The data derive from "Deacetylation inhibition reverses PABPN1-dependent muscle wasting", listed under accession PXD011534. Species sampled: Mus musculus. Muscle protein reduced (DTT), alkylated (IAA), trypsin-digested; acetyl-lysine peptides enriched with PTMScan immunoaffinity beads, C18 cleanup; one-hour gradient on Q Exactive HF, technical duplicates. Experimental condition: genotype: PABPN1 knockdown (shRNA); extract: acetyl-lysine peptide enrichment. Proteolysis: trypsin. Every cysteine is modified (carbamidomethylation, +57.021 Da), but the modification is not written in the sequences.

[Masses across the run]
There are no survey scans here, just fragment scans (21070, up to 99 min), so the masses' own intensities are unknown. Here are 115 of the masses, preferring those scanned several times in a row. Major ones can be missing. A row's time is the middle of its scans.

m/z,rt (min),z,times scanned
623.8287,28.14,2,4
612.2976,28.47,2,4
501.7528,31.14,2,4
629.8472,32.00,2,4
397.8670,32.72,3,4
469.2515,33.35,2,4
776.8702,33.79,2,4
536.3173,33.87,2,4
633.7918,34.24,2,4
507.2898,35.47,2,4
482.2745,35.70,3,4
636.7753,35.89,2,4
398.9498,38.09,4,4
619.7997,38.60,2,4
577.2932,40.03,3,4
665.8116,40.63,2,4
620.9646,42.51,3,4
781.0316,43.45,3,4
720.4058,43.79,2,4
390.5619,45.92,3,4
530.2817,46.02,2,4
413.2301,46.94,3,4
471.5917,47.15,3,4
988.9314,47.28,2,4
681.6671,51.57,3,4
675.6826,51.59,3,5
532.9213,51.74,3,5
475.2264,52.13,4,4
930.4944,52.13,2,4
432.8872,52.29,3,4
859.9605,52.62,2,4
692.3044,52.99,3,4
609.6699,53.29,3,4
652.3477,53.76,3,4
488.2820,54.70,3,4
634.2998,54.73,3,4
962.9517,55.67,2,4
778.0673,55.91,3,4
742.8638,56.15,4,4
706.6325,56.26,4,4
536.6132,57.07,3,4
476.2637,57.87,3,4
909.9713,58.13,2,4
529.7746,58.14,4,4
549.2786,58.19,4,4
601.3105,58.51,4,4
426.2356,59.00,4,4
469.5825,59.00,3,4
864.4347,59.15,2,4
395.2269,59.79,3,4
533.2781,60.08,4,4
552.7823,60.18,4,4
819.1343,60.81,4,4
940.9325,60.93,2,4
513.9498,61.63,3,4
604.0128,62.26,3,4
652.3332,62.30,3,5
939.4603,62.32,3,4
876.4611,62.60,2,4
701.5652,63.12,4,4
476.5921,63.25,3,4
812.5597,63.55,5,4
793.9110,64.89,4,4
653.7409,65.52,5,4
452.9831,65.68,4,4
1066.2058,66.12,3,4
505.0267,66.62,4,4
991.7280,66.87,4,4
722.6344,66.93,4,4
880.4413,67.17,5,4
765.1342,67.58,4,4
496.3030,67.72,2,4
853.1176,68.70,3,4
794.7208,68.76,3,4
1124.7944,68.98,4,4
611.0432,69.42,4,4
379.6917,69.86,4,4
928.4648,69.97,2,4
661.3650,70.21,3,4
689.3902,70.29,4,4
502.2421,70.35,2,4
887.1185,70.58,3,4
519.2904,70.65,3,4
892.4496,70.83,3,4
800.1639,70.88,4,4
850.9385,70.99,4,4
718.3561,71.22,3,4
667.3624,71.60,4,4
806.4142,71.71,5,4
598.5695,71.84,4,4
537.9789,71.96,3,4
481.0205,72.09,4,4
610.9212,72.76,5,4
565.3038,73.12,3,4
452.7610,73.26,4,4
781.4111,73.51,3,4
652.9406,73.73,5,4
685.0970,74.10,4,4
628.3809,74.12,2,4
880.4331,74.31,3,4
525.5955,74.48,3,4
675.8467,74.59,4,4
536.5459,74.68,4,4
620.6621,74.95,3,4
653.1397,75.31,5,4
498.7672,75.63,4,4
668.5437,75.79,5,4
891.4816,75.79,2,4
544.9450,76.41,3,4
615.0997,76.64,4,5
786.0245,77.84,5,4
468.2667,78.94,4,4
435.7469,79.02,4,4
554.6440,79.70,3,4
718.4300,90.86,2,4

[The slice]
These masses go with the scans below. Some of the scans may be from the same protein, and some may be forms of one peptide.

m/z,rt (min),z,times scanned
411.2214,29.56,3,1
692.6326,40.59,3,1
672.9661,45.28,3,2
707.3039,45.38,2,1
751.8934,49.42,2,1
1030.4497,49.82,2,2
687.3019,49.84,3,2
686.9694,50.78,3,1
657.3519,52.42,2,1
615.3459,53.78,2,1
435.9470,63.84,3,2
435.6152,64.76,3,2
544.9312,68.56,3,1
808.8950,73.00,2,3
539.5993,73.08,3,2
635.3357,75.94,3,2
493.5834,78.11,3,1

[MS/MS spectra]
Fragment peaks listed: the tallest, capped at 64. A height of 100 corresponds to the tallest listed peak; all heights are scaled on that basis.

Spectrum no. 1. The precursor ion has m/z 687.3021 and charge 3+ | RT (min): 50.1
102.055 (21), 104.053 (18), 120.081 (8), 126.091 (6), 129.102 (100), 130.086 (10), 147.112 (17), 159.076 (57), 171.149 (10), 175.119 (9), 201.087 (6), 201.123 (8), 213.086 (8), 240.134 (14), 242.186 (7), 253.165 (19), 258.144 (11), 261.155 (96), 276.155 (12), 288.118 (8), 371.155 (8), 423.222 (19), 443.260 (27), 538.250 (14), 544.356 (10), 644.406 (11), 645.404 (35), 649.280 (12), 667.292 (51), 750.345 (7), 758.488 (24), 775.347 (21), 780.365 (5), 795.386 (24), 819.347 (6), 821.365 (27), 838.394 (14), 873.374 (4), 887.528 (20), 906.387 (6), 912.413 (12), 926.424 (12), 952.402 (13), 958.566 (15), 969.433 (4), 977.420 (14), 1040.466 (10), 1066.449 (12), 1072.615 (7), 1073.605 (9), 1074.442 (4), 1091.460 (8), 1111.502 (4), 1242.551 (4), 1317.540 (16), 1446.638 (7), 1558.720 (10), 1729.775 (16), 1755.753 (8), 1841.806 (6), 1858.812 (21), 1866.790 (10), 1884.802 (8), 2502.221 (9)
Fragment annotation:
* 147.11 = y1 +K
* 276.16 = y2 +E
* 423.22 = y3 +F
* 538.25 = y4 +D
* 667.29 = y5 +E
* 838.39 = y6 +K[Carbamyl]
* 969.43 = y7 +M
* 159.08 = b2 +SA
* 288.12 = b3 +E
* 775.35 = b7
* 906.39 = b8 +M
* 977.42 = b9 +A
* 1091.46 = b10 +N
* 819.35 = b14 2+
* 129.10 = y1-H2O
* 130.09 = y1-NH3
* 258.14 = y2-H2O
* 649.28 = y5-H2O
* 821.37 = y6-NH3
* 952.40 = y7-NH3
* 1066.45 = y8-NH3
* 1755.75 = y14-NH3
* 1884.80 = y15-NH3
* 371.16 = b4-H2O
* 1074.44 = b10-NH3
* 102.06 = imm(E)
* 104.05 = imm(M)
* 120.08 = imm(F)
Candidates:
1. SAETEKEMANMK[Carbamyl]EDFEK (high)

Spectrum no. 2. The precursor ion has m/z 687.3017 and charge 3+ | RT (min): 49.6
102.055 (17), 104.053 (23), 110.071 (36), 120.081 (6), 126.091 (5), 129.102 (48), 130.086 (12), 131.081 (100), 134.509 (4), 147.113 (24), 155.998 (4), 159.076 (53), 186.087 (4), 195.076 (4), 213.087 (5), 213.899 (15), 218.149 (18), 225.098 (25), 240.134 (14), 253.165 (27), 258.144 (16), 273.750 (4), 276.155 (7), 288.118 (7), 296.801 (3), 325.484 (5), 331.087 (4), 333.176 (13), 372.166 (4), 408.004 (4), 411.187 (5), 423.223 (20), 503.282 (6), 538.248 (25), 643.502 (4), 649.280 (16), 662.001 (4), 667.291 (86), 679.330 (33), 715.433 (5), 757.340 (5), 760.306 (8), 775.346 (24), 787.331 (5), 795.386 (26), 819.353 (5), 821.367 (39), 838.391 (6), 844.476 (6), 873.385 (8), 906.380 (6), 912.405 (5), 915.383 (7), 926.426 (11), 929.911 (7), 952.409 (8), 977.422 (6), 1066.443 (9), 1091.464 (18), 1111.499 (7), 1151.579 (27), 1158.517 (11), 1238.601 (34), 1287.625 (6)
Fragment annotation:
* 147.11 = y1 +K
* 276.16 = y2 +E
* 423.22 = y3 +F
* 538.25 = y4 +D
* 667.29 = y5 +E
* 159.08 = b2 +SA
* 288.12 = b3 +E
* 775.35 = b7
* 906.38 = b8 +M
* 977.42 = b9 +A
* 1091.46 = b10 +N
* 129.10 = y1-H2O
* 130.09 = y1-NH3
* 258.14 = y2-H2O
* 649.28 = y5-H2O
* 757.34 = b7-H2O
* 131.08 = a2
* 186.09 = internal AN
* 102.06 = imm(E)
* 104.05 = imm(M)
* 120.08 = imm(F)
* 126.09 = imm(K(ac)-NH3)
Candidates:
1. SAETEKEMANMK[Acetyl]EDFEK via the M+1 peak (very high)

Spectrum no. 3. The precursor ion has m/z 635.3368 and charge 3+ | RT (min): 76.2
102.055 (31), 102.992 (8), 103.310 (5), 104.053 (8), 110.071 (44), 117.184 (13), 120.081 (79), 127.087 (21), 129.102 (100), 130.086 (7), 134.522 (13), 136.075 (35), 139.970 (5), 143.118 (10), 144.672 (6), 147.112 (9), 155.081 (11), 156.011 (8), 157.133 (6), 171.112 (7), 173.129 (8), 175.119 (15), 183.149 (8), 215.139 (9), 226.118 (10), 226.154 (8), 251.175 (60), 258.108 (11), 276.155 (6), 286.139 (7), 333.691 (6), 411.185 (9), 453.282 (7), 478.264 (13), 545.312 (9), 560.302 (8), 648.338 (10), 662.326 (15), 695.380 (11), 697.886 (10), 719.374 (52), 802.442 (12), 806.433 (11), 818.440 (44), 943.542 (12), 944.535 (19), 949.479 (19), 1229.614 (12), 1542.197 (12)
Fragment annotation:
* 147.11 = y1 +K
* 276.16 = y2 +E
* 648.34 = y5 +LMQ
* 719.37 = y6 +A
* 818.44 = y7 +V
* 949.48 = y8 +M
* 560.30 = y9 2+ +K[Acetyl]
* 478.26 = b7 2+
* 129.10 = y1-H2O
* 130.09 = y1-NH3
* 102.06 = imm(E)
* 104.05 = imm(M)
* 143.12 = imm(K(ac))
Candidates:
1. RKELEEK[Acetyl]MVALMQEK (high)

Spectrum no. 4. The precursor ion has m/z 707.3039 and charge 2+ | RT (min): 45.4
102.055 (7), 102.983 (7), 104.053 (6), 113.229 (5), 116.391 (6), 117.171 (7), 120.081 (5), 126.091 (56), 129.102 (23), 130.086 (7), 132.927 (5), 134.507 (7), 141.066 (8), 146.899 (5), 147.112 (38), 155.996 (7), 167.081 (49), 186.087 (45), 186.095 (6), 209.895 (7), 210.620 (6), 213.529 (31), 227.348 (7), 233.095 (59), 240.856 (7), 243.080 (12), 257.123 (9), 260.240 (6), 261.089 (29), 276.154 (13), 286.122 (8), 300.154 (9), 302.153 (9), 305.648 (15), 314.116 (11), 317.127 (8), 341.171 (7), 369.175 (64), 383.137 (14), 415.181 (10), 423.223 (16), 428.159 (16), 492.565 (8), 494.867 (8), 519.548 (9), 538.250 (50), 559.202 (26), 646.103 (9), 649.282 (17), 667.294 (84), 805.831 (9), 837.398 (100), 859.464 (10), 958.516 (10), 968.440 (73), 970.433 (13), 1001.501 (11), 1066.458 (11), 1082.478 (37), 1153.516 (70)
Relative to scan 1, this peptide measures about 646.29 Da lighter. Recurring here: that scan's y1, y2, y3, y4 and y5.
Fragment annotation:
* 147.11 = y1 +K
* 276.15 = y2 +E
* 423.22 = y3 +F
* 538.25 = y4 +D
* 667.29 = y5 +E
* 837.40 = y6 +K[Acetyl]
* 968.44 = y7 +M
* 1082.48 = y8 +N
* 1153.52 = y9 +A
* 261.09 = b2 +EM
* 129.10 = y1-H2O
* 130.09 = y1-NH3
* 649.28 = y5-H2O
* 243.08 = b2-H2O
* 314.12 = b3-H2O
* 428.16 = b4-H2O
* 559.20 = b5-H2O
* 102.06 = a1
* 233.10 = a2
* 186.09 = internal AN
* 300.15 = internal K[Acetyl]E
* 302.15 = internal MK[Acetyl]
* 317.13 = internal MAN
* 415.18 = internal K[Acetyl]ED
* 104.05 = imm(M)
* 120.08 = imm(F)
* 126.09 = imm(K(ac)-NH3)
Candidates:
1. EMANMK[Acetyl]EDFEK (very high)

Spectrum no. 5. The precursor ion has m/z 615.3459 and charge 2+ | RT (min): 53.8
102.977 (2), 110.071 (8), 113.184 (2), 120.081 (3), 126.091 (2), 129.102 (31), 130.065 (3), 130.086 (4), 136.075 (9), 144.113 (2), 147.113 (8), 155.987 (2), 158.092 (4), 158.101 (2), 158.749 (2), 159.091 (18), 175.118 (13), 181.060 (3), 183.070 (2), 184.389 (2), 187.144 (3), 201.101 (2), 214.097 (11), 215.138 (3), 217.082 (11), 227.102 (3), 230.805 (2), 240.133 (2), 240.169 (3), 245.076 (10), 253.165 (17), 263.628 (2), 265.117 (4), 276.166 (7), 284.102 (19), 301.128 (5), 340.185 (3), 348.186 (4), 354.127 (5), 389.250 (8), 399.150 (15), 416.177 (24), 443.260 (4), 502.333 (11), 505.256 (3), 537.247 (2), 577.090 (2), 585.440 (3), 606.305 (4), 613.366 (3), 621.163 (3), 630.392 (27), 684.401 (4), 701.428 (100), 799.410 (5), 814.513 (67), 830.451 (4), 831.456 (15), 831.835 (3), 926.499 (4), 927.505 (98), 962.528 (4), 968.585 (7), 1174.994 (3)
Fragment annotation:
* 175.12 = y1 +R
* 276.17 = y2 +T
* 389.25 = y3 +I
* 502.33 = y4 +L
* 630.39 = y5 +Q
* 701.43 = y6 +A
* 814.51 = y7 +L
* 245.08 = b2 +DE
* 158.09 = y1-NH3
* 613.37 = y5-NH3
* 684.40 = y6-NH3
* 217.08 = a2
* 187.14 = internal IT-CO
* 215.14 = internal IT
* 126.09 = imm(K(ac)-NH3)
Candidates:
1. DEK[Acetyl]LAQLITR via the M+1 peak (low)
2. DEK[Acetyl]LAQIITR via the M+1 peak (low)

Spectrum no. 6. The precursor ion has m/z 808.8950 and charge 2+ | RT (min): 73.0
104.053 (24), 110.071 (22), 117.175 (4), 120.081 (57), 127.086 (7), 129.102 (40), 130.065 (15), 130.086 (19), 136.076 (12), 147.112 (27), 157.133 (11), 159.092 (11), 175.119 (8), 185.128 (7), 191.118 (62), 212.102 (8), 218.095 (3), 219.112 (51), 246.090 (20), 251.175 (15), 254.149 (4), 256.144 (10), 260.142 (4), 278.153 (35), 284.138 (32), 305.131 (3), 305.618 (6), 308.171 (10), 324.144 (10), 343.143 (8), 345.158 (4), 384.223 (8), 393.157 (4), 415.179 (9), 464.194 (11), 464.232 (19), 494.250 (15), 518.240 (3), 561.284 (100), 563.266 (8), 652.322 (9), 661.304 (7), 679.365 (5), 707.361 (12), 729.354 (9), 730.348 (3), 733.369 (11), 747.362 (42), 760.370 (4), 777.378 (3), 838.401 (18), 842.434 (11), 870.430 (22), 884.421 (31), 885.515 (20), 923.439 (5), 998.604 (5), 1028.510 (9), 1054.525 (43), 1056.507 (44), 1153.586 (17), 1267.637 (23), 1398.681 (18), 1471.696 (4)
Fragment annotation:
* 147.11 = y1 +K
* 278.15 = y2 +M
* 464.23 = y3 +W
* 561.28 = y4 +P
* 747.36 = y5 +W
* 884.42 = y6 +H
* 1054.53 = y7 +K[Acetyl]
* 1153.59 = y8 +V
* 1267.64 = y9 +N
* 1398.68 = y10 +M
* 219.11 = b2 +AF
* 464.19 = b4 +MN
* 563.27 = b5 +V
* 733.37 = b6 +K[Acetyl]
* 870.43 = b7 +H
* 1056.51 = b8 +W
* 129.10 = y1-H2O
* 130.09 = y1-NH3
* 260.14 = y2-H2O
* 191.12 = a2
* 842.43 = a7
* 1028.51 = a8
* 218.10 = internal MN-CO
* 246.09 = internal MN
* 256.14 = internal WP-CO
* 284.14 = internal WP
* 308.17 = internal K[Acetyl]H
* 324.14 = internal HW
* 345.16 = internal MNV
* 384.22 = internal NVK[Acetyl]
* 393.16 = internal FMN
* 415.18 = internal PWM
* 494.25 = internal K[Acetyl]HW
* 104.05 = imm(M)
* 110.07 = imm(H)
* 120.08 = imm(F)
* 159.09 = imm(W)
Candidates:
1. AFMNVK[Acetyl]HWPWMK (very high)

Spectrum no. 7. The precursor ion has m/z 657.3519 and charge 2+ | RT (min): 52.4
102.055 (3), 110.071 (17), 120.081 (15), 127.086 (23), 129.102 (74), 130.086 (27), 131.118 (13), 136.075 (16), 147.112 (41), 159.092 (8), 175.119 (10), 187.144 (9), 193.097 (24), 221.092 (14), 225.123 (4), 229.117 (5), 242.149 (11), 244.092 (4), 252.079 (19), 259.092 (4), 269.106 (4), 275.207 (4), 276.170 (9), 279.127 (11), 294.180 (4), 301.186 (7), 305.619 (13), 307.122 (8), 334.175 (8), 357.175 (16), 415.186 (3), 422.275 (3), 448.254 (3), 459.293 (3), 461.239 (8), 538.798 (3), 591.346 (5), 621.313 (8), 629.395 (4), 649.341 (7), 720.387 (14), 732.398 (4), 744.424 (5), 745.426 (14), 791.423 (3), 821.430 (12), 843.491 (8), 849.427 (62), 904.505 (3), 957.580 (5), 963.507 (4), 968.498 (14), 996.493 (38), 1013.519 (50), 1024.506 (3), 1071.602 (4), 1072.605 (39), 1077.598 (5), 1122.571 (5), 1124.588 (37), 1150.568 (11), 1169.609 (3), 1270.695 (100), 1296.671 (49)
Fragment annotation:
* 147.11 = y1 +K
* 221.09 = b2 +GY
* 334.18 = b3 +L
* 621.31 = b5 +MR
* 720.39 = b6 +V
* 849.43 = b7 +E
* 996.49 = b8 +F
* 129.10 = y1-H2O
* 130.09 = y1-NH3
* 193.10 = a2
* 821.43 = a7
* 968.50 = a8
* 102.06 = imm(E)
* 120.08 = imm(F)
* 136.08 = imm(Y)
Candidates:
1. GYLMRVEFK[Acetyl]K via the M+1 peak (moderate)

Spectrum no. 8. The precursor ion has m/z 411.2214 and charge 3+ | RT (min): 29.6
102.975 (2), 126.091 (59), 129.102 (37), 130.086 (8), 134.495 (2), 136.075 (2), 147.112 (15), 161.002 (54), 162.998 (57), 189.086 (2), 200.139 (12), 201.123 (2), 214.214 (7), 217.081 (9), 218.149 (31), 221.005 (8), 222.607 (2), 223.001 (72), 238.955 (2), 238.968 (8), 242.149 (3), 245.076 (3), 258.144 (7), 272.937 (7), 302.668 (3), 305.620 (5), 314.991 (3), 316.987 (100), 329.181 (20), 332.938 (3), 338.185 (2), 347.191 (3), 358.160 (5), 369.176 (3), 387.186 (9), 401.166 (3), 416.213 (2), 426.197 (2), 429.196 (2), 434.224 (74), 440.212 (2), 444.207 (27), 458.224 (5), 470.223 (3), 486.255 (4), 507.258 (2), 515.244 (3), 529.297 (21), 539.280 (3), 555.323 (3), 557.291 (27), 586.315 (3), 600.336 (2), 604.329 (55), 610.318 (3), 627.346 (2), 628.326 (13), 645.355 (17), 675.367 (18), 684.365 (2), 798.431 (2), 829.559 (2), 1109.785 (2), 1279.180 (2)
Fragment annotation:
* 147.11 = y1 +K
* 218.15 = y2 +A
* 347.19 = y3 +E
* 434.22 = y4 +S
* 604.33 = y5 +K[Acetyl]
* 302.67 = y5 2+
* 675.37 = y6 +A
* 338.19 = y6 2+
* 200.14 = b2 +AK
* 329.18 = b3 +E
* 444.21 = b4 +D
* 222.61 = b4 2+
* 557.29 = b5 +L
* 628.33 = b6 +A
* 798.43 = b7 +K[Acetyl]
* 129.10 = y1-H2O
* 130.09 = y1-NH3
* 201.12 = y2-NH3
* 416.21 = y4-H2O
* 586.32 = y5-H2O
* 426.20 = b4-H2O
* 539.28 = b5-H2O
* 610.32 = b6-H2O
* 529.30 = a5
* 600.34 = a6
* 358.16 = internal EDL
* 369.18 = internal K[Acetyl]SE-H2O
* 387.19 = internal K[Acetyl]SE
* 429.20 = internal EDLA
* 458.22 = internal AK[Acetyl]SE
* 486.26 = internal KEDL
* 126.09 = imm(K(ac)-NH3)
Candidates:
1. AKEDLAK[Acetyl]SEAK (very high)

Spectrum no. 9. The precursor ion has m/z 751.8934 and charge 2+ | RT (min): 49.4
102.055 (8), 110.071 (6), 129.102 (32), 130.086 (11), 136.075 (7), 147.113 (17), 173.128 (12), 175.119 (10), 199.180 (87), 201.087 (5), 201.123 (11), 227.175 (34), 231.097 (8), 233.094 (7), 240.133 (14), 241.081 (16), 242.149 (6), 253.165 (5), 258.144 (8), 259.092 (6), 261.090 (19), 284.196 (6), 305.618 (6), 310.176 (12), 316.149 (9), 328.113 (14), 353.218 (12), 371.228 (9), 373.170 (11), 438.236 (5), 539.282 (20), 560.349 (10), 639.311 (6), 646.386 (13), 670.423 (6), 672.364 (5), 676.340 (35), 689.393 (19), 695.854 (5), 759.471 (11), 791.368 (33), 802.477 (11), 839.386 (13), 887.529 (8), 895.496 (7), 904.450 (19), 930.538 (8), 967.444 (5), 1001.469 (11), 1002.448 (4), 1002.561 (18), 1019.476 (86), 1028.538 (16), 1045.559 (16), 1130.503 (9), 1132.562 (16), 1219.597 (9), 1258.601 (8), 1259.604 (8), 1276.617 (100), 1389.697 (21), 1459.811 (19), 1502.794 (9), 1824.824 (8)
Fragment annotation:
* 147.11 = y1 +K
* 310.18 = y2 +Y
* 438.24 = y3 +Q
* 539.28 = y4 +T
* 676.34 = y5 +H
* 791.37 = y6 +D
* 904.45 = y7 +I
* 1019.48 = y8 +D
* 1132.56 = y9 +I
* 1219.60 = y10 +S
* 1276.62 = y11 +G
* 1389.70 = y12 +L
* 227.18 = b2 +LL
* 284.20 = b3 +G
* 371.23 = b4 +S
* 129.10 = y1-H2O
* 130.09 = y1-NH3
* 1001.47 = y8-H2O
* 1002.45 = y8-NH3
* 1258.60 = y11-H2O
* 353.22 = b4-H2O
* 199.18 = a2
* 173.13 = internal SI-CO
* 201.12 = internal SI
* 240.13 = internal LGS-H2O
* 258.14 = internal LGS
* 316.15 = internal SID
* 373.17 = internal GSID
* 110.07 = imm(H)
* 136.08 = imm(Y)
* 1259.60 = y11-H2O iso1
Candidates:
1. LLGSIDIDHTQYK (very high)

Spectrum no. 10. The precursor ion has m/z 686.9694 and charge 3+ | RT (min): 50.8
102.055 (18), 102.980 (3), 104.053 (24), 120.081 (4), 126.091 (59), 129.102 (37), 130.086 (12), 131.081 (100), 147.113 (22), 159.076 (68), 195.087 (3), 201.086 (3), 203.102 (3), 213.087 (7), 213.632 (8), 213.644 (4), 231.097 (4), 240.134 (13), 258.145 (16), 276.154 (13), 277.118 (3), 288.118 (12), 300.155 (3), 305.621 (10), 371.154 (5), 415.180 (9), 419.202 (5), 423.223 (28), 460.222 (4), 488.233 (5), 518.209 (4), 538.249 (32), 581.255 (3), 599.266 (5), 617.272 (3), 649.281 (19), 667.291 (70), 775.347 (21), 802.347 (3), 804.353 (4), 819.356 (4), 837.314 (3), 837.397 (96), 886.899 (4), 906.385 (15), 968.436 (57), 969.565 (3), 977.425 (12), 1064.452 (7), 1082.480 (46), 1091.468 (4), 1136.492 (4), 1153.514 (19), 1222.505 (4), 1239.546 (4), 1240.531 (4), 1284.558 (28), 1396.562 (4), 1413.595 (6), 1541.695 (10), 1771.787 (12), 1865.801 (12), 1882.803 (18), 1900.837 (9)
Compared with scan 4, this peptide measures about 645.29 Da heavier. The peaks in common include that scan's y2, y3, y4, y5, y6, y7, y8 and y9. Moved by the same mass: scan 4's b2 to 906.39 (b8 here).
Fragment annotation:
* 147.11 = y1 +K
* 276.15 = y2 +E
* 423.22 = y3 +F
* 538.25 = y4 +D
* 667.29 = y5 +E
* 837.40 = y6 +K[Acetyl]
* 419.20 = y6 2+
* 968.44 = y7 +M
* 1082.48 = y8 +N
* 1153.51 = y9 +A
* 1284.56 = y10 +M
* 1413.60 = y11 +E
* 1541.70 = y12 +K
* 1771.79 = y14 +TE
* 1900.84 = y15 +E
* 159.08 = b2 +SA
* 288.12 = b3 +E
* 518.21 = b5 +TE
* 775.35 = b7 +KE
* 906.39 = b8 +M
* 977.43 = b9 +A
* 1091.47 = b10 +N
* 1222.51 = b11 +M
* 129.10 = y1-H2O
* 130.09 = y1-NH3
* 258.15 = y2-H2O
* 649.28 = y5-H2O
* 1136.49 = y9-NH3
* 1396.56 = y11-NH3
* 1882.80 = y15-H2O
* 371.15 = b4-H2O
* 131.08 = a2
* 201.09 = internal AE
* 203.10 = internal ET-CO
* 213.09 = internal ET-H2O
* 231.10 = internal ET
* 277.12 = internal FE
* 300.16 = internal K[Acetyl]E
* 415.18 = internal K[Acetyl]ED
* 460.22 = internal KEMA
* 488.23 = internal ETEK
* 102.06 = imm(E)
* 104.05 = imm(M)
* 120.08 = imm(F)
* 126.09 = imm(K(ac)-NH3)
Candidates:
1. SAETEKEMANMK[Acetyl]EDFEK (very high)

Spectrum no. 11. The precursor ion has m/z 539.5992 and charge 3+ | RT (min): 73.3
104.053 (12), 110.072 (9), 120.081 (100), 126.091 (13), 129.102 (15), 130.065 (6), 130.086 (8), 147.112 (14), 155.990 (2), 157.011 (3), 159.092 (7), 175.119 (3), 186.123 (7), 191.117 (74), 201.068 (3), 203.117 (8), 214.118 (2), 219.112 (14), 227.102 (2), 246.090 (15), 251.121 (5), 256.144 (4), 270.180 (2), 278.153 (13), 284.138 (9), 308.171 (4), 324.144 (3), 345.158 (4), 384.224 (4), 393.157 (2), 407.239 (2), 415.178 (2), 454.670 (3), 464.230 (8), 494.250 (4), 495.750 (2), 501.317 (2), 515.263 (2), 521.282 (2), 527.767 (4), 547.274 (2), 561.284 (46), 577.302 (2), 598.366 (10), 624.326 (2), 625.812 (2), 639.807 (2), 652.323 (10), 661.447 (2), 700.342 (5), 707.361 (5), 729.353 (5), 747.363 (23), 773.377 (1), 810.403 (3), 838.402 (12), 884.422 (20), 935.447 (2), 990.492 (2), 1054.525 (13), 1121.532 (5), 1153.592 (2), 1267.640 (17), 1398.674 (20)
Same neutral mass as scan 6, in a different charge state and at about the same time. Shared peaks include that scan's y3, y4, y5, y6, y7, y8, y9 and y10.
Fragment annotation:
* 147.11 = y1 +K
* 278.15 = y2 +M
* 464.23 = y3 +W
* 561.28 = y4 +P
* 747.36 = y5 +W
* 884.42 = y6 +H
* 1054.53 = y7 +K[Acetyl]
* 527.77 = y7 2+
* 1153.59 = y8 +V
* 577.30 = y8 2+
* 1267.64 = y9 +N
* 1398.67 = y10 +M
* 773.38 = y11 2+ +F
* 219.11 = b2 +AF
* 129.10 = y1-H2O
* 130.09 = y1-NH3
* 625.81 = y9-NH3 2+
* 191.12 = a2
* 186.12 = internal NV-CO
* 214.12 = internal NV
* 246.09 = internal MN
* 256.14 = internal WP-CO
* 270.18 = internal VK[Acetyl]
* 284.14 = internal WP
* 308.17 = internal K[Acetyl]H
* 324.14 = internal HW
* 345.16 = internal MNV
* 384.22 = internal NVK[Acetyl]
* 393.16 = internal FMN
* 407.24 = internal VK[Acetyl]H
* 415.18 = internal PWM
* 494.25 = internal K[Acetyl]HW
* 515.26 = internal MNVK[Acetyl]
* 521.28 = internal NVK[Acetyl]H
* 104.05 = imm(M)
* 110.07 = imm(H)
* 120.08 = imm(F)
* 126.09 = imm(K(ac)-NH3)
* 159.09 = imm(W)
Candidates:
1. AFMNVK[Acetyl]HWPWMK (very high)

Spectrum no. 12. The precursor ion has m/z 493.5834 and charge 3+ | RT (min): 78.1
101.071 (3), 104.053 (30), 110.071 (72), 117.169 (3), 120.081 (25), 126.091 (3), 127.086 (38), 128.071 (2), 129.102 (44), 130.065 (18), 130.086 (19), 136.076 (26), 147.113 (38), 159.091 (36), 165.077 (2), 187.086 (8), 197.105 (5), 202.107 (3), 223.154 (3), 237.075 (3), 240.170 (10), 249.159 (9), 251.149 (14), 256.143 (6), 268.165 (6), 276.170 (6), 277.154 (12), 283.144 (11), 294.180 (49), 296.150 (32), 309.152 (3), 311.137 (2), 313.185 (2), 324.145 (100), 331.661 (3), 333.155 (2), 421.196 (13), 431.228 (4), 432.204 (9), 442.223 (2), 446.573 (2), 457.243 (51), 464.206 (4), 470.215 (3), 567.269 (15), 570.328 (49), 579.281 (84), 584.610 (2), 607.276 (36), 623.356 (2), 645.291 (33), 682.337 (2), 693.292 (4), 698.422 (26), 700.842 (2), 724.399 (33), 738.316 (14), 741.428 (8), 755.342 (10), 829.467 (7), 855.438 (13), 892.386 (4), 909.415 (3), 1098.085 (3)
Fragment annotation:
* 147.11 = y1 +K
* 294.18 = y2 +F
* 457.24 = y3 +Y
* 570.33 = y4 +L
* 324.15 = b2 +HW
* 421.20 = b3 +P
* 607.28 = b4 +W
* 738.32 = b5 +M
* 129.10 = y1-H2O
* 130.09 = y1-NH3
* 276.17 = y2-H2O
* 277.15 = y2-NH3
* 296.15 = a2
* 579.28 = a4
* 283.14 = internal YF-CO
* 311.14 = internal YF
* 470.22 = internal WPW
* 104.05 = imm(M)
* 110.07 = imm(H)
* 120.08 = imm(F)
* 126.09 = imm(K(ac)-NH3)
* 136.08 = imm(Y)
* 159.09 = imm(W)
Candidates:
1. HWPWMK[Acetyl]LYFK via the M+1 peak (very high)

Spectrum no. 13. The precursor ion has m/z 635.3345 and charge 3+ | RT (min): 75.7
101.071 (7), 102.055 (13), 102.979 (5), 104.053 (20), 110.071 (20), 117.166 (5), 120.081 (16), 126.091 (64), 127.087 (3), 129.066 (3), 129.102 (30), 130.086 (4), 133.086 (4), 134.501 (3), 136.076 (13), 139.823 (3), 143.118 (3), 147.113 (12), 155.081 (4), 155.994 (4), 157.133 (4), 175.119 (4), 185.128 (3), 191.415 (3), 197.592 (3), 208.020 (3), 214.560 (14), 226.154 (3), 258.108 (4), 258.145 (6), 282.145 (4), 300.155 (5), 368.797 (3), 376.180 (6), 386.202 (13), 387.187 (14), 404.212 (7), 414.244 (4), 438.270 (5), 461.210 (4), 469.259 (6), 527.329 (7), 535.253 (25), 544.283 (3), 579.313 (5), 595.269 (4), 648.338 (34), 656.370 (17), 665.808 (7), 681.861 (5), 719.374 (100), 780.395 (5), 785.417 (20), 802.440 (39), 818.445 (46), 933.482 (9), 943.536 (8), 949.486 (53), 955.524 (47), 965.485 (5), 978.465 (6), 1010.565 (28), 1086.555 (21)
The same precursor as scan 3. The peaks in common include scan 3's y1, y5, y6, y7 and y8.
Fragment annotation:
* 147.11 = y1 +K
* 404.21 = y3 +QE
* 535.25 = y4 +M
* 648.34 = y5 +L
* 719.37 = y6 +A
* 818.45 = y7 +V
* 949.49 = y8 +M
* 414.24 = b3 +RKE
* 527.33 = b4 +L
* 656.37 = b5 +E
* 785.42 = b6 +E
* 955.52 = b7 +K[Acetyl]
* 1086.56 = b8 +M
* 129.10 = y1-H2O
* 130.09 = y1-NH3
* 258.15 = y2-H2O
* 386.20 = y3-H2O
* 387.19 = y3-NH3
* 469.26 = b7-H2O 2+
* 157.13 = internal AL-CO
* 185.13 = internal AL
* 258.11 = internal QE
* 282.15 = internal EK[Acetyl]-H2O
* 300.16 = internal EK[Acetyl]
* 101.07 = imm(Q)
* 102.06 = imm(E)
* 104.05 = imm(M)
* 126.09 = imm(K(ac)-NH3)
* 143.12 = imm(K(ac))
Candidates:
1. RKELEEK[Acetyl]MVALMQEK (very high)

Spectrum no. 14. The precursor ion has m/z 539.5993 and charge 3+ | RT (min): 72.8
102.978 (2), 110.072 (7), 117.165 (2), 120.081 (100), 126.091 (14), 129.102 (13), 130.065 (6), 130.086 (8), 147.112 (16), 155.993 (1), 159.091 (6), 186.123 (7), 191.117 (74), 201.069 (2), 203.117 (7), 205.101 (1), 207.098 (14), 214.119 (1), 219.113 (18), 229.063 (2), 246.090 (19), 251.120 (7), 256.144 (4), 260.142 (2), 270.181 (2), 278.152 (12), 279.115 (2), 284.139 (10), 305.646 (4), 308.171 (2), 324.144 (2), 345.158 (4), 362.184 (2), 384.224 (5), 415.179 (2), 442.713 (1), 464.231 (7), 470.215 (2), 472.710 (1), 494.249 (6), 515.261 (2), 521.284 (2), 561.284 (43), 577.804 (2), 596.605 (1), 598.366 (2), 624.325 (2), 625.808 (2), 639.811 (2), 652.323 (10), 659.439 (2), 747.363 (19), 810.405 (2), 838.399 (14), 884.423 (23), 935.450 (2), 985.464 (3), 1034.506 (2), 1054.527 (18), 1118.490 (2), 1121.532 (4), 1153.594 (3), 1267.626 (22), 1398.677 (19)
Same precursor as scan 11 and at about the same time. Shared peaks include scan 11's y3, y4, y5, y6, y7, y8, y9 and y10.
Fragment annotation:
* 147.11 = y1 +K
* 278.15 = y2 +M
* 464.23 = y3 +W
* 561.28 = y4 +P
* 747.36 = y5 +W
* 884.42 = y6 +H
* 442.71 = y6 2+
* 1054.53 = y7 +K[Acetyl]
* 1153.59 = y8 +V
* 1267.63 = y9 +N
* 1398.68 = y10 +M
* 219.11 = b2 +AF
* 129.10 = y1-H2O
* 130.09 = y1-NH3
* 260.14 = y2-H2O
* 625.81 = y9-NH3 2+
* 191.12 = a2
* 186.12 = internal NV-CO
* 214.12 = internal NV
* 246.09 = internal MN
* 251.12 = internal FM-CO
* 256.14 = internal WP-CO
* 270.18 = internal VK[Acetyl]
* 279.12 = internal FM
* 284.14 = internal WP
* 308.17 = internal K[Acetyl]H
* 324.14 = internal HW
* 345.16 = internal MNV
* 384.22 = internal NVK[Acetyl]
* 415.18 = internal PWM
* 470.22 = internal WPW
* 494.25 = internal K[Acetyl]HW
* 515.26 = internal MNVK[Acetyl]
* 521.28 = internal NVK[Acetyl]H
* 110.07 = imm(H)
* 120.08 = imm(F)
* 126.09 = imm(K(ac)-NH3)
* 159.09 = imm(W)
Candidates:
1. AFMNVK[Acetyl]HWPWMK (very high)

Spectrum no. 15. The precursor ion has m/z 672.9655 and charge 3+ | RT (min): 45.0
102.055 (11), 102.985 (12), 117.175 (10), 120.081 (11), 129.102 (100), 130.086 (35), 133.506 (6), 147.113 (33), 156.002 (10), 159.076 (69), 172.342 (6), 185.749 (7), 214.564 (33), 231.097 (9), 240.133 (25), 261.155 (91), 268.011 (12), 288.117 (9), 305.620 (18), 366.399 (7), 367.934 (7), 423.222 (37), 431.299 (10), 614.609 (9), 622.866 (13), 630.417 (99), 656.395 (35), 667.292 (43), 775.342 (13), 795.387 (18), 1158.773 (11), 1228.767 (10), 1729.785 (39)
Against scan 10, the neutral mass is about 42.01 Da lighter. The peaks in common include that scan's b2, b3, b7, y1, y3 and y5. Shifted by that mass: that scan's y6 to 795.39, y14 to 1729.79.
Fragment annotation:
* 147.11 = y1 +K
* 423.22 = y3 +FE
* 667.29 = y5 +ED
* 795.39 = y6 +K
* 1729.79 = y14
* 159.08 = b2 +SA
* 288.12 = b3 +E
* 775.34 = b7
* 129.10 = y1-H2O
* 130.09 = y1-NH3
* 102.06 = imm(E)
* 120.08 = imm(F)
Candidates:
1. SAETEKEMANMKEDFEK (high)

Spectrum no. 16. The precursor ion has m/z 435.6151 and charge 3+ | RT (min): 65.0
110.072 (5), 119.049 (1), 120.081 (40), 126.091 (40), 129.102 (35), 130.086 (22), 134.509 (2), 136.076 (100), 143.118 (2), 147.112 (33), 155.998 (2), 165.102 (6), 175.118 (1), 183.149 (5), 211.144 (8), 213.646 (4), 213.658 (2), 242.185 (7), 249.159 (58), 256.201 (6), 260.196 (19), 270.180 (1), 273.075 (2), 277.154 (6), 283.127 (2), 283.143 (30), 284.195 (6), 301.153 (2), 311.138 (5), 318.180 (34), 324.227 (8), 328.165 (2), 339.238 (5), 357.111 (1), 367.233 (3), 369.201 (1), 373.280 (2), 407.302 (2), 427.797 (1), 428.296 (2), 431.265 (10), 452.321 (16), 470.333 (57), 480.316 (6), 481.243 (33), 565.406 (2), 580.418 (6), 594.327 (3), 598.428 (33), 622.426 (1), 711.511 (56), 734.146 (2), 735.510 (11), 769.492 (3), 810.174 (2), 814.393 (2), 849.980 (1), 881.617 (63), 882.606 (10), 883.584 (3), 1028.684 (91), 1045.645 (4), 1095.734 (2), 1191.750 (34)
Fragment annotation:
* 147.11 = y1 +K
* 260.20 = y2 +L
* 373.28 = y3 +L
* 470.33 = y4 +P
* 598.43 = y5 +K
* 711.51 = y6 +I
* 881.62 = y7 +K[Acetyl]
* 1028.68 = y8 +F
* 1191.75 = y9 +Y
* 277.15 = b2 +LY
* 594.33 = b4 +FK[Acetyl]
* 1045.65 = b8
* 129.10 = y1-H2O
* 130.09 = y1-NH3
* 242.19 = y2-H2O
* 452.32 = y4-H2O
* 249.16 = a2
* 183.15 = internal PL-CO
* 211.14 = internal PL
* 256.20 = internal K[Acetyl]I-CO
* 283.14 = internal YF-CO
* 284.20 = internal K[Acetyl]I
* 311.14 = internal YF
* 318.18 = internal FK[Acetyl]
* 324.23 = internal PLL
* 339.24 = internal IKP
* 431.27 = internal FK[Acetyl]I
* 481.24 = internal YFK[Acetyl]
* 120.08 = imm(F)
* 126.09 = imm(K(ac)-NH3)
* 136.08 = imm(Y)
* 143.12 = imm(K(ac))
Candidates:
1. LYFK[Acetyl]IKPLLK (very high)

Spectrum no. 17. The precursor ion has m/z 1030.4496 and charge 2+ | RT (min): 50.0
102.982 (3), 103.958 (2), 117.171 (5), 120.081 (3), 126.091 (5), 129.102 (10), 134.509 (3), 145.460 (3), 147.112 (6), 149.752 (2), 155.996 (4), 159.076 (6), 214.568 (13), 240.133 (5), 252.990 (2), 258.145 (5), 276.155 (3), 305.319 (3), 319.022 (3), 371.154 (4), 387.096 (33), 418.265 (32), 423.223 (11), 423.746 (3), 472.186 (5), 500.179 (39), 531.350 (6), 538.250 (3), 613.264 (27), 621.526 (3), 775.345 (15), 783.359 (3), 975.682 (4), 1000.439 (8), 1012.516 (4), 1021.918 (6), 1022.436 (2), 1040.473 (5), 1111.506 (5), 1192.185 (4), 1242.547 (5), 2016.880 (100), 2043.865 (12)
Fragment annotation:
* 147.11 = y1 +K
* 276.16 = y2 +E
* 423.22 = y3 +F
* 538.25 = y4 +D
* 1040.47 = y8
* 1111.51 = y9 +A
* 1242.55 = y10 +M
* 159.08 = b2 +SA
* 129.10 = y1-H2O
* 258.15 = y2-H2O
* 613.26 = y10-NH3 2+
* 371.15 = b4-H2O
* 120.08 = imm(F)
* 126.09 = imm(K(ac)-NH3)
Candidates:
1. SAETEK[Acetyl]EMANMKEDFEK via the M+1 peak (very high)

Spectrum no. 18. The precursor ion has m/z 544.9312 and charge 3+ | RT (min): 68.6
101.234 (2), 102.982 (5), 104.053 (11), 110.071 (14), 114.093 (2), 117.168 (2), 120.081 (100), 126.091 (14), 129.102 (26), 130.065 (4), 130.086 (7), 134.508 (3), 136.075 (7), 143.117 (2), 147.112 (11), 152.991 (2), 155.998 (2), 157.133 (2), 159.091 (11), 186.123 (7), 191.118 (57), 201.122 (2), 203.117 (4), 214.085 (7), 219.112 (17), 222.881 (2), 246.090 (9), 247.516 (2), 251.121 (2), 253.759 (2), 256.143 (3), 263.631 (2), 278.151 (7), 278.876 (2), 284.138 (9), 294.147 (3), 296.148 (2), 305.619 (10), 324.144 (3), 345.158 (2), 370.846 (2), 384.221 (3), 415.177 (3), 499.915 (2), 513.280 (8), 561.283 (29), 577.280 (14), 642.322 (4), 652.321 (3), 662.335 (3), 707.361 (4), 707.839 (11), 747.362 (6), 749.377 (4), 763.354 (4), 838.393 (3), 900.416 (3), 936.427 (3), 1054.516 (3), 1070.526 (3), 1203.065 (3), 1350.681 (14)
Against scan 14, the neutral mass is about 16.00 Da heavier. Recurring here: scan 14's b2 and y1. Shifted by that mass: that scan's y2 to 294.15, y4 to 577.28, y5 to 763.35, y6 to 900.42, y7 to 1070.53.
Fragment annotation:
* 147.11 = y1 +K
* 294.15 = y2 +M[Oxidation]
* 577.28 = y4 +PW
* 763.35 = y5 +W
* 900.42 = y6 +H
* 1070.53 = y7 +K[Acetyl]
* 642.32 = y9 2+ +NV
* 707.84 = y10 2+ +M
* 219.11 = b2 +AF
* 129.10 = y1-H2O
* 130.09 = y1-NH3
* 513.28 = y4-CH4SO
* 1350.68 = y10-CH4SO
* 191.12 = a2
* 246.09 = internal MN
* 256.14 = internal WP-CO
* 284.14 = internal WP
* 296.15 = internal HW-CO
* 324.14 = internal HW
* 345.16 = internal MNV
* 384.22 = internal NVK[Acetyl]
* 104.05 = imm(M)
* 110.07 = imm(H)
* 120.08 = imm(F)
* 126.09 = imm(K(ac)-NH3)
* 143.12 = imm(K(ac))
* 159.09 = imm(W)
Candidates:
1. AFMNVK[Acetyl]HWPWM[Oxidation]K (high)
2. AFMNVK[Acetyl]H[Oxidation]WPWMK (very low)

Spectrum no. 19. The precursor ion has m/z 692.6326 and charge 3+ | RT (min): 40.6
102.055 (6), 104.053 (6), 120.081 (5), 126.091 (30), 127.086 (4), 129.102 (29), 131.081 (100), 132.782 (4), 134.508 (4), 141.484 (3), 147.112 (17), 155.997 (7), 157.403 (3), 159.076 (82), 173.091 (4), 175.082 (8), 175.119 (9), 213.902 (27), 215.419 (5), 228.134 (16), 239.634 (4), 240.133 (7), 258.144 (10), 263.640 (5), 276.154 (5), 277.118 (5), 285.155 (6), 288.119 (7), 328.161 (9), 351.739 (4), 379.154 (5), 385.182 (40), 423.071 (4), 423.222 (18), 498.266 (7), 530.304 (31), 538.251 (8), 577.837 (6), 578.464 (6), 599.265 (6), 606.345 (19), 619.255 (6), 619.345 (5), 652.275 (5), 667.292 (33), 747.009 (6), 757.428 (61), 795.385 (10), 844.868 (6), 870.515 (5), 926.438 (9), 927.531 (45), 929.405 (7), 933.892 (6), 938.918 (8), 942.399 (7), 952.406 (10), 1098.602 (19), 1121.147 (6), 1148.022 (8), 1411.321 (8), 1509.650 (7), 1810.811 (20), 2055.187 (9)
Fragment annotation:
* 147.11 = y1 +K
* 276.15 = y2 +E
* 423.22 = y3 +F
* 538.25 = y4 +D
* 667.29 = y5 +E
* 795.39 = y6 +K
* 159.08 = b2 +SA
* 288.12 = b3 +E
* 129.10 = y1-H2O
* 258.14 = y2-H2O
* 131.08 = a2
* 102.06 = imm(E)
* 104.05 = imm(M)
* 120.08 = imm(F)
* 126.09 = imm(K(ac)-NH3)
Candidates:
1. SAETEK[Acetyl]EM[Oxidation]ANMKEDFEK via the M+1 peak (moderate)
2. SAETEK[Acetyl]EM[Oxidation]AN[Deamidated]MKEDFEK (very low)
3. SAETEK[Acetyl]EMANM[Oxidation]KEDFEK via the M+1 peak (very low)

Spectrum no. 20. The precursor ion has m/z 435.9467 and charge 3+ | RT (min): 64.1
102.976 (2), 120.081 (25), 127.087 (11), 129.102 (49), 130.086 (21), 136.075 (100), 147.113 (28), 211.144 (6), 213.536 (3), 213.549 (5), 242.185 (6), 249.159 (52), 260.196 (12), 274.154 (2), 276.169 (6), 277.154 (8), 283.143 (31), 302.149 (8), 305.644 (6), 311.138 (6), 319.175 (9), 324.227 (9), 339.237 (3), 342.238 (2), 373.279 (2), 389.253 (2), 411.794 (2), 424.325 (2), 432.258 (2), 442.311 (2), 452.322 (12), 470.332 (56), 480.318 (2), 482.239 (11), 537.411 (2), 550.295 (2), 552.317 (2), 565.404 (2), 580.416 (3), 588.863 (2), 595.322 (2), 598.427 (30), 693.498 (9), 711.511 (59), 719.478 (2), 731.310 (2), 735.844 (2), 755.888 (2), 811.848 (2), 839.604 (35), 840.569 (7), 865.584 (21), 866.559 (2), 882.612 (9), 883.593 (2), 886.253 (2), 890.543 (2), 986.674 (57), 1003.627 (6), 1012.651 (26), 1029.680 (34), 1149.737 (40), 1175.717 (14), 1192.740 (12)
Against scan 16, this peptide measures about 0.99 Da heavier. Shared peaks include that scan's b2, y1, y2, y3, y4, y5 and y6. Shifted by that mass: scan 16's b4 to 595.32, y7 to 882.61, y8 to 1029.68, y9 to 1192.74.
Fragment annotation:
* 147.11 = y1 +K
* 260.20 = y2 +L
* 373.28 = y3 +L
* 470.33 = y4 +P
* 598.43 = y5 +K
* 711.51 = y6 +I
* 882.61 = y7 +K[Carbamyl]
* 1029.68 = y8 +F
* 1192.74 = y9 +Y
* 277.15 = b2 +LY
* 595.32 = b4 +FK[Carbamyl]
* 129.10 = y1-H2O
* 130.09 = y1-NH3
* 242.19 = y2-H2O
* 452.32 = y4-H2O
* 865.58 = y7-NH3
* 1012.65 = y8-NH3
* 1175.72 = y9-NH3
* 249.16 = a2
* 211.14 = internal PL
* 283.14 = internal YF-CO
* 311.14 = internal YF
* 319.18 = internal FK[Carbamyl]
* 324.23 = internal PLL
* 339.24 = internal IKP
* 432.26 = internal FK[Carbamyl]I
* 482.24 = internal YFK[Carbamyl]
* 120.08 = imm(F)
* 136.08 = imm(Y)
Candidates:
1. LYFK[Carbamyl]IKPLLK (high)

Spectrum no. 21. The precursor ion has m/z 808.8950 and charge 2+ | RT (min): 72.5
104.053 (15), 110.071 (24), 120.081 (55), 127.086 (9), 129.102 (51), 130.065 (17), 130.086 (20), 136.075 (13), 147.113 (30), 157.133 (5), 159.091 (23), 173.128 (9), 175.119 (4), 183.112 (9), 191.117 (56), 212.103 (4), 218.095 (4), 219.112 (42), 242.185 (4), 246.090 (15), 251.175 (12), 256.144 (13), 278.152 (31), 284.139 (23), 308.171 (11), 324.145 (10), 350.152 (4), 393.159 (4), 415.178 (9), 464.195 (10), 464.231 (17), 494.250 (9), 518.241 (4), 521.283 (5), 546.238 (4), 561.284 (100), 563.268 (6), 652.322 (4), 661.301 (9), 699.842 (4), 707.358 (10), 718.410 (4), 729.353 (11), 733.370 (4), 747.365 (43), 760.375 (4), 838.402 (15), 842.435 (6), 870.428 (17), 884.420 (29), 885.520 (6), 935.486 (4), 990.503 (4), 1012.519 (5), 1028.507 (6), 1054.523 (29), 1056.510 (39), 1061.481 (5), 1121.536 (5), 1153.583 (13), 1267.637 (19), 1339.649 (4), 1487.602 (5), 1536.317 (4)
The same precursor as scan 6 and at about the same time. Recurring here: scan 6's y1, y2, y3, y4, y5, y6, y7 and y9.
Fragment annotation:
* 147.11 = y1 +K
* 278.15 = y2 +M
* 464.23 = y3 +W
* 561.28 = y4 +P
* 747.37 = y5 +W
* 884.42 = y6 +H
* 1054.52 = y7 +K[Acetyl]
* 1267.64 = y9 +NV
* 699.84 = y10 2+ +M
* 219.11 = b2 +AF
* 350.15 = b3 +M
* 464.20 = b4 +N
* 563.27 = b5 +V
* 733.37 = b6 +K[Acetyl]
* 870.43 = b7 +H
* 1056.51 = b8 +W
* 1339.65 = b10 +PW
* 129.10 = y1-H2O
* 130.09 = y1-NH3
* 546.24 = b5-NH3
* 191.12 = a2
* 842.44 = a7
* 1028.51 = a8
* 218.10 = internal MN-CO
* 246.09 = internal MN
* 256.14 = internal WP-CO
* 284.14 = internal WP
* 308.17 = internal K[Acetyl]H
* 324.15 = internal HW
* 393.16 = internal FMN
* 415.18 = internal PWM
* 494.25 = internal K[Acetyl]HW
* 521.28 = internal NVK[Acetyl]H
* 104.05 = imm(M)
* 110.07 = imm(H)
* 120.08 = imm(F)
* 159.09 = imm(W)
Candidates:
1. AFMNVK[Acetyl]HWPWMK (very high)

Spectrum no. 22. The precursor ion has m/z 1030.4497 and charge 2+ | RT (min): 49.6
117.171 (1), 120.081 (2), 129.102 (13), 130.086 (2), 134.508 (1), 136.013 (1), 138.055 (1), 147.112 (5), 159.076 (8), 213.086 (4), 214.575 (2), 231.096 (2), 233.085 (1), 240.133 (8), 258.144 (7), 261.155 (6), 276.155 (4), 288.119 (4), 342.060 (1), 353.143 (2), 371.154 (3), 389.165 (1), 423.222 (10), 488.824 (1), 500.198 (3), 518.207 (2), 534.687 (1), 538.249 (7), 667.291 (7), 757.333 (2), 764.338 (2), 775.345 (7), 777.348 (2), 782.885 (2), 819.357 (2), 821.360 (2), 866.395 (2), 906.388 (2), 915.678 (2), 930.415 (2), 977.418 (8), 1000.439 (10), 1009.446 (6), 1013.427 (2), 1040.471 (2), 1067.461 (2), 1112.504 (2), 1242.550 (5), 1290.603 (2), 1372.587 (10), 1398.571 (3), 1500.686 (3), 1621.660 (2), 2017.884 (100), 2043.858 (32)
Fragment annotation:
* 147.11 = y1 +K
* 276.16 = y2 +E
* 423.22 = y3 +F
* 538.25 = y4 +D
* 667.29 = y5 +E
* 159.08 = b2 +SA
* 288.12 = b3 +E
* 389.17 = b4 +T
* 518.21 = b5 +E
* 775.35 = b7 +KE
* 906.39 = b8 +M
* 977.42 = b9 +A
* 129.10 = y1-H2O
* 130.09 = y1-NH3
* 258.14 = y2-H2O
* 371.15 = b4-H2O
* 500.20 = b5-H2O
* 757.33 = b7-H2O
* 120.08 = imm(F)
Candidates:
1. SAETEKEMANMK[Acetyl]EDFEK via the M+1 peak (high)

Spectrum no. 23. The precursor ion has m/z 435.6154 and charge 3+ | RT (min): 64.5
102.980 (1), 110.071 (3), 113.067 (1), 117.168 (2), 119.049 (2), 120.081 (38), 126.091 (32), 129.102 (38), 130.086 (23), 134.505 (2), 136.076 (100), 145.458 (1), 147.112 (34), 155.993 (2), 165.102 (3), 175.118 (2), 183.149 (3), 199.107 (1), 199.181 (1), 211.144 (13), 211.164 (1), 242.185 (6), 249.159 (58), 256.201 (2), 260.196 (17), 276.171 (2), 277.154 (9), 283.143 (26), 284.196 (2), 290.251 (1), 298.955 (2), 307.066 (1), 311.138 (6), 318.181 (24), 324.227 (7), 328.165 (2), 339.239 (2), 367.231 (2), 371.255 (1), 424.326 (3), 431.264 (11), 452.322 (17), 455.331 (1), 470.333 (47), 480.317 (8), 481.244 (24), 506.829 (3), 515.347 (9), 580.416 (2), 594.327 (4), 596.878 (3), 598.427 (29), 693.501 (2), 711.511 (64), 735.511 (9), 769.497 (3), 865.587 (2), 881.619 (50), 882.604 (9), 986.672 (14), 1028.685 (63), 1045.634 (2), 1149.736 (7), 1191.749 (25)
Same precursor as scan 16 and at about the same time. Shared peaks include that scan's y1, y2, y4, y5, y6, y7, y8 and y9.
Fragment annotation:
* 147.11 = y1 +K
* 260.20 = y2 +L
* 470.33 = y4 +PL
* 598.43 = y5 +K
* 711.51 = y6 +I
* 881.62 = y7 +K[Acetyl]
* 1028.69 = y8 +F
* 1191.75 = y9 +Y
* 277.15 = b2 +LY
* 594.33 = b4 +FK[Acetyl]
* 1045.63 = b8
* 129.10 = y1-H2O
* 130.09 = y1-NH3
* 242.19 = y2-H2O
* 452.32 = y4-H2O
* 249.16 = a2
* 183.15 = internal PL-CO
* 211.14 = internal PL
* 256.20 = internal K[Acetyl]I-CO
* 283.14 = internal YF-CO
* 284.20 = internal K[Acetyl]I
* 311.14 = internal YF
* 318.18 = internal FK[Acetyl]
* 324.23 = internal PLL
* 339.24 = internal IKP
* 431.26 = internal FK[Acetyl]I
* 481.24 = internal YFK[Acetyl]
* 120.08 = imm(F)
* 126.09 = imm(K(ac)-NH3)
* 136.08 = imm(Y)
Candidates:
1. LYFK[Acetyl]IKPLLK (very high)

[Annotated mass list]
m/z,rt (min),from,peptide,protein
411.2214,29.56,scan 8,AKEDLAK[Acetyl]SEAK,Myh4
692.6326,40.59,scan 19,SAETEK[Acetyl]EM[Oxidation]ANMKEDFEK via the M+1 peak (modification uncertain),Myh4
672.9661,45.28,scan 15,SAETEKEMANMKEDFEK,Myh4
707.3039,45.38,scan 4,EMANMK[Acetyl]EDFEK,Myh4
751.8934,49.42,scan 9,LLGSIDIDHTQYK,Myh4 (or a close relative)
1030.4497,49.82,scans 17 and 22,SAETEK[Acetyl]EMANMKEDFEK via the M+1 peak,Myh4
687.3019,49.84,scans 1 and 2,SAETEKEMANMK[Acetyl]EDFEK via the M+1 peak,Myh4
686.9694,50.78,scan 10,SAETEKEMANMK[Acetyl]EDFEK,Myh4
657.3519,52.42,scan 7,GYLMRVEFK[Acetyl]K via the M+1 peak (uncertain),"Myh4, if the peptide is right"
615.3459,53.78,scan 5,DEK[Acetyl]LAQLITR via the M+1 peak (I or L uncertain),Myh4 (or a close relative)
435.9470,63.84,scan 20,LYFK[Carbamyl]IKPLLK,Myh4 (or a close relative)
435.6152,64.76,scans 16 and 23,LYFK[Acetyl]IKPLLK,Myh4 (or a close relative)
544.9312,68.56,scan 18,AFMNVK[Acetyl]HWPWM[Oxidation]K (site uncertain),Myh4 (or a close relative)
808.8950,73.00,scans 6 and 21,AFMNVK[Acetyl]HWPWMK,Myh4 (or a close relative)
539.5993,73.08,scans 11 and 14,AFMNVK[Acetyl]HWPWMK,Myh4 (or a close relative)
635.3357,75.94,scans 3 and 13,RKELEEK[Acetyl]MVALMQEK,Myh4 (or a close relative)
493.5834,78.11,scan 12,HWPWMK[Acetyl]LYFK via the M+1 peak,Myh4 (or a close relative)

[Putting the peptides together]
- Scans 1, 2, 3, 4, 5, 6, 8, 9, 10, 11, 12, 13, 14, 15, 16, 17, 18, 19, 20, 21, 22 and 23: 9 peptides of Myosin-4 (Myh4, Q5SX39). These scans cover residues 749-761, 782-791 and 824-888 of its 1939 residues. 6 of the peptides could also come from a close relative. Scan 7 may belong here too.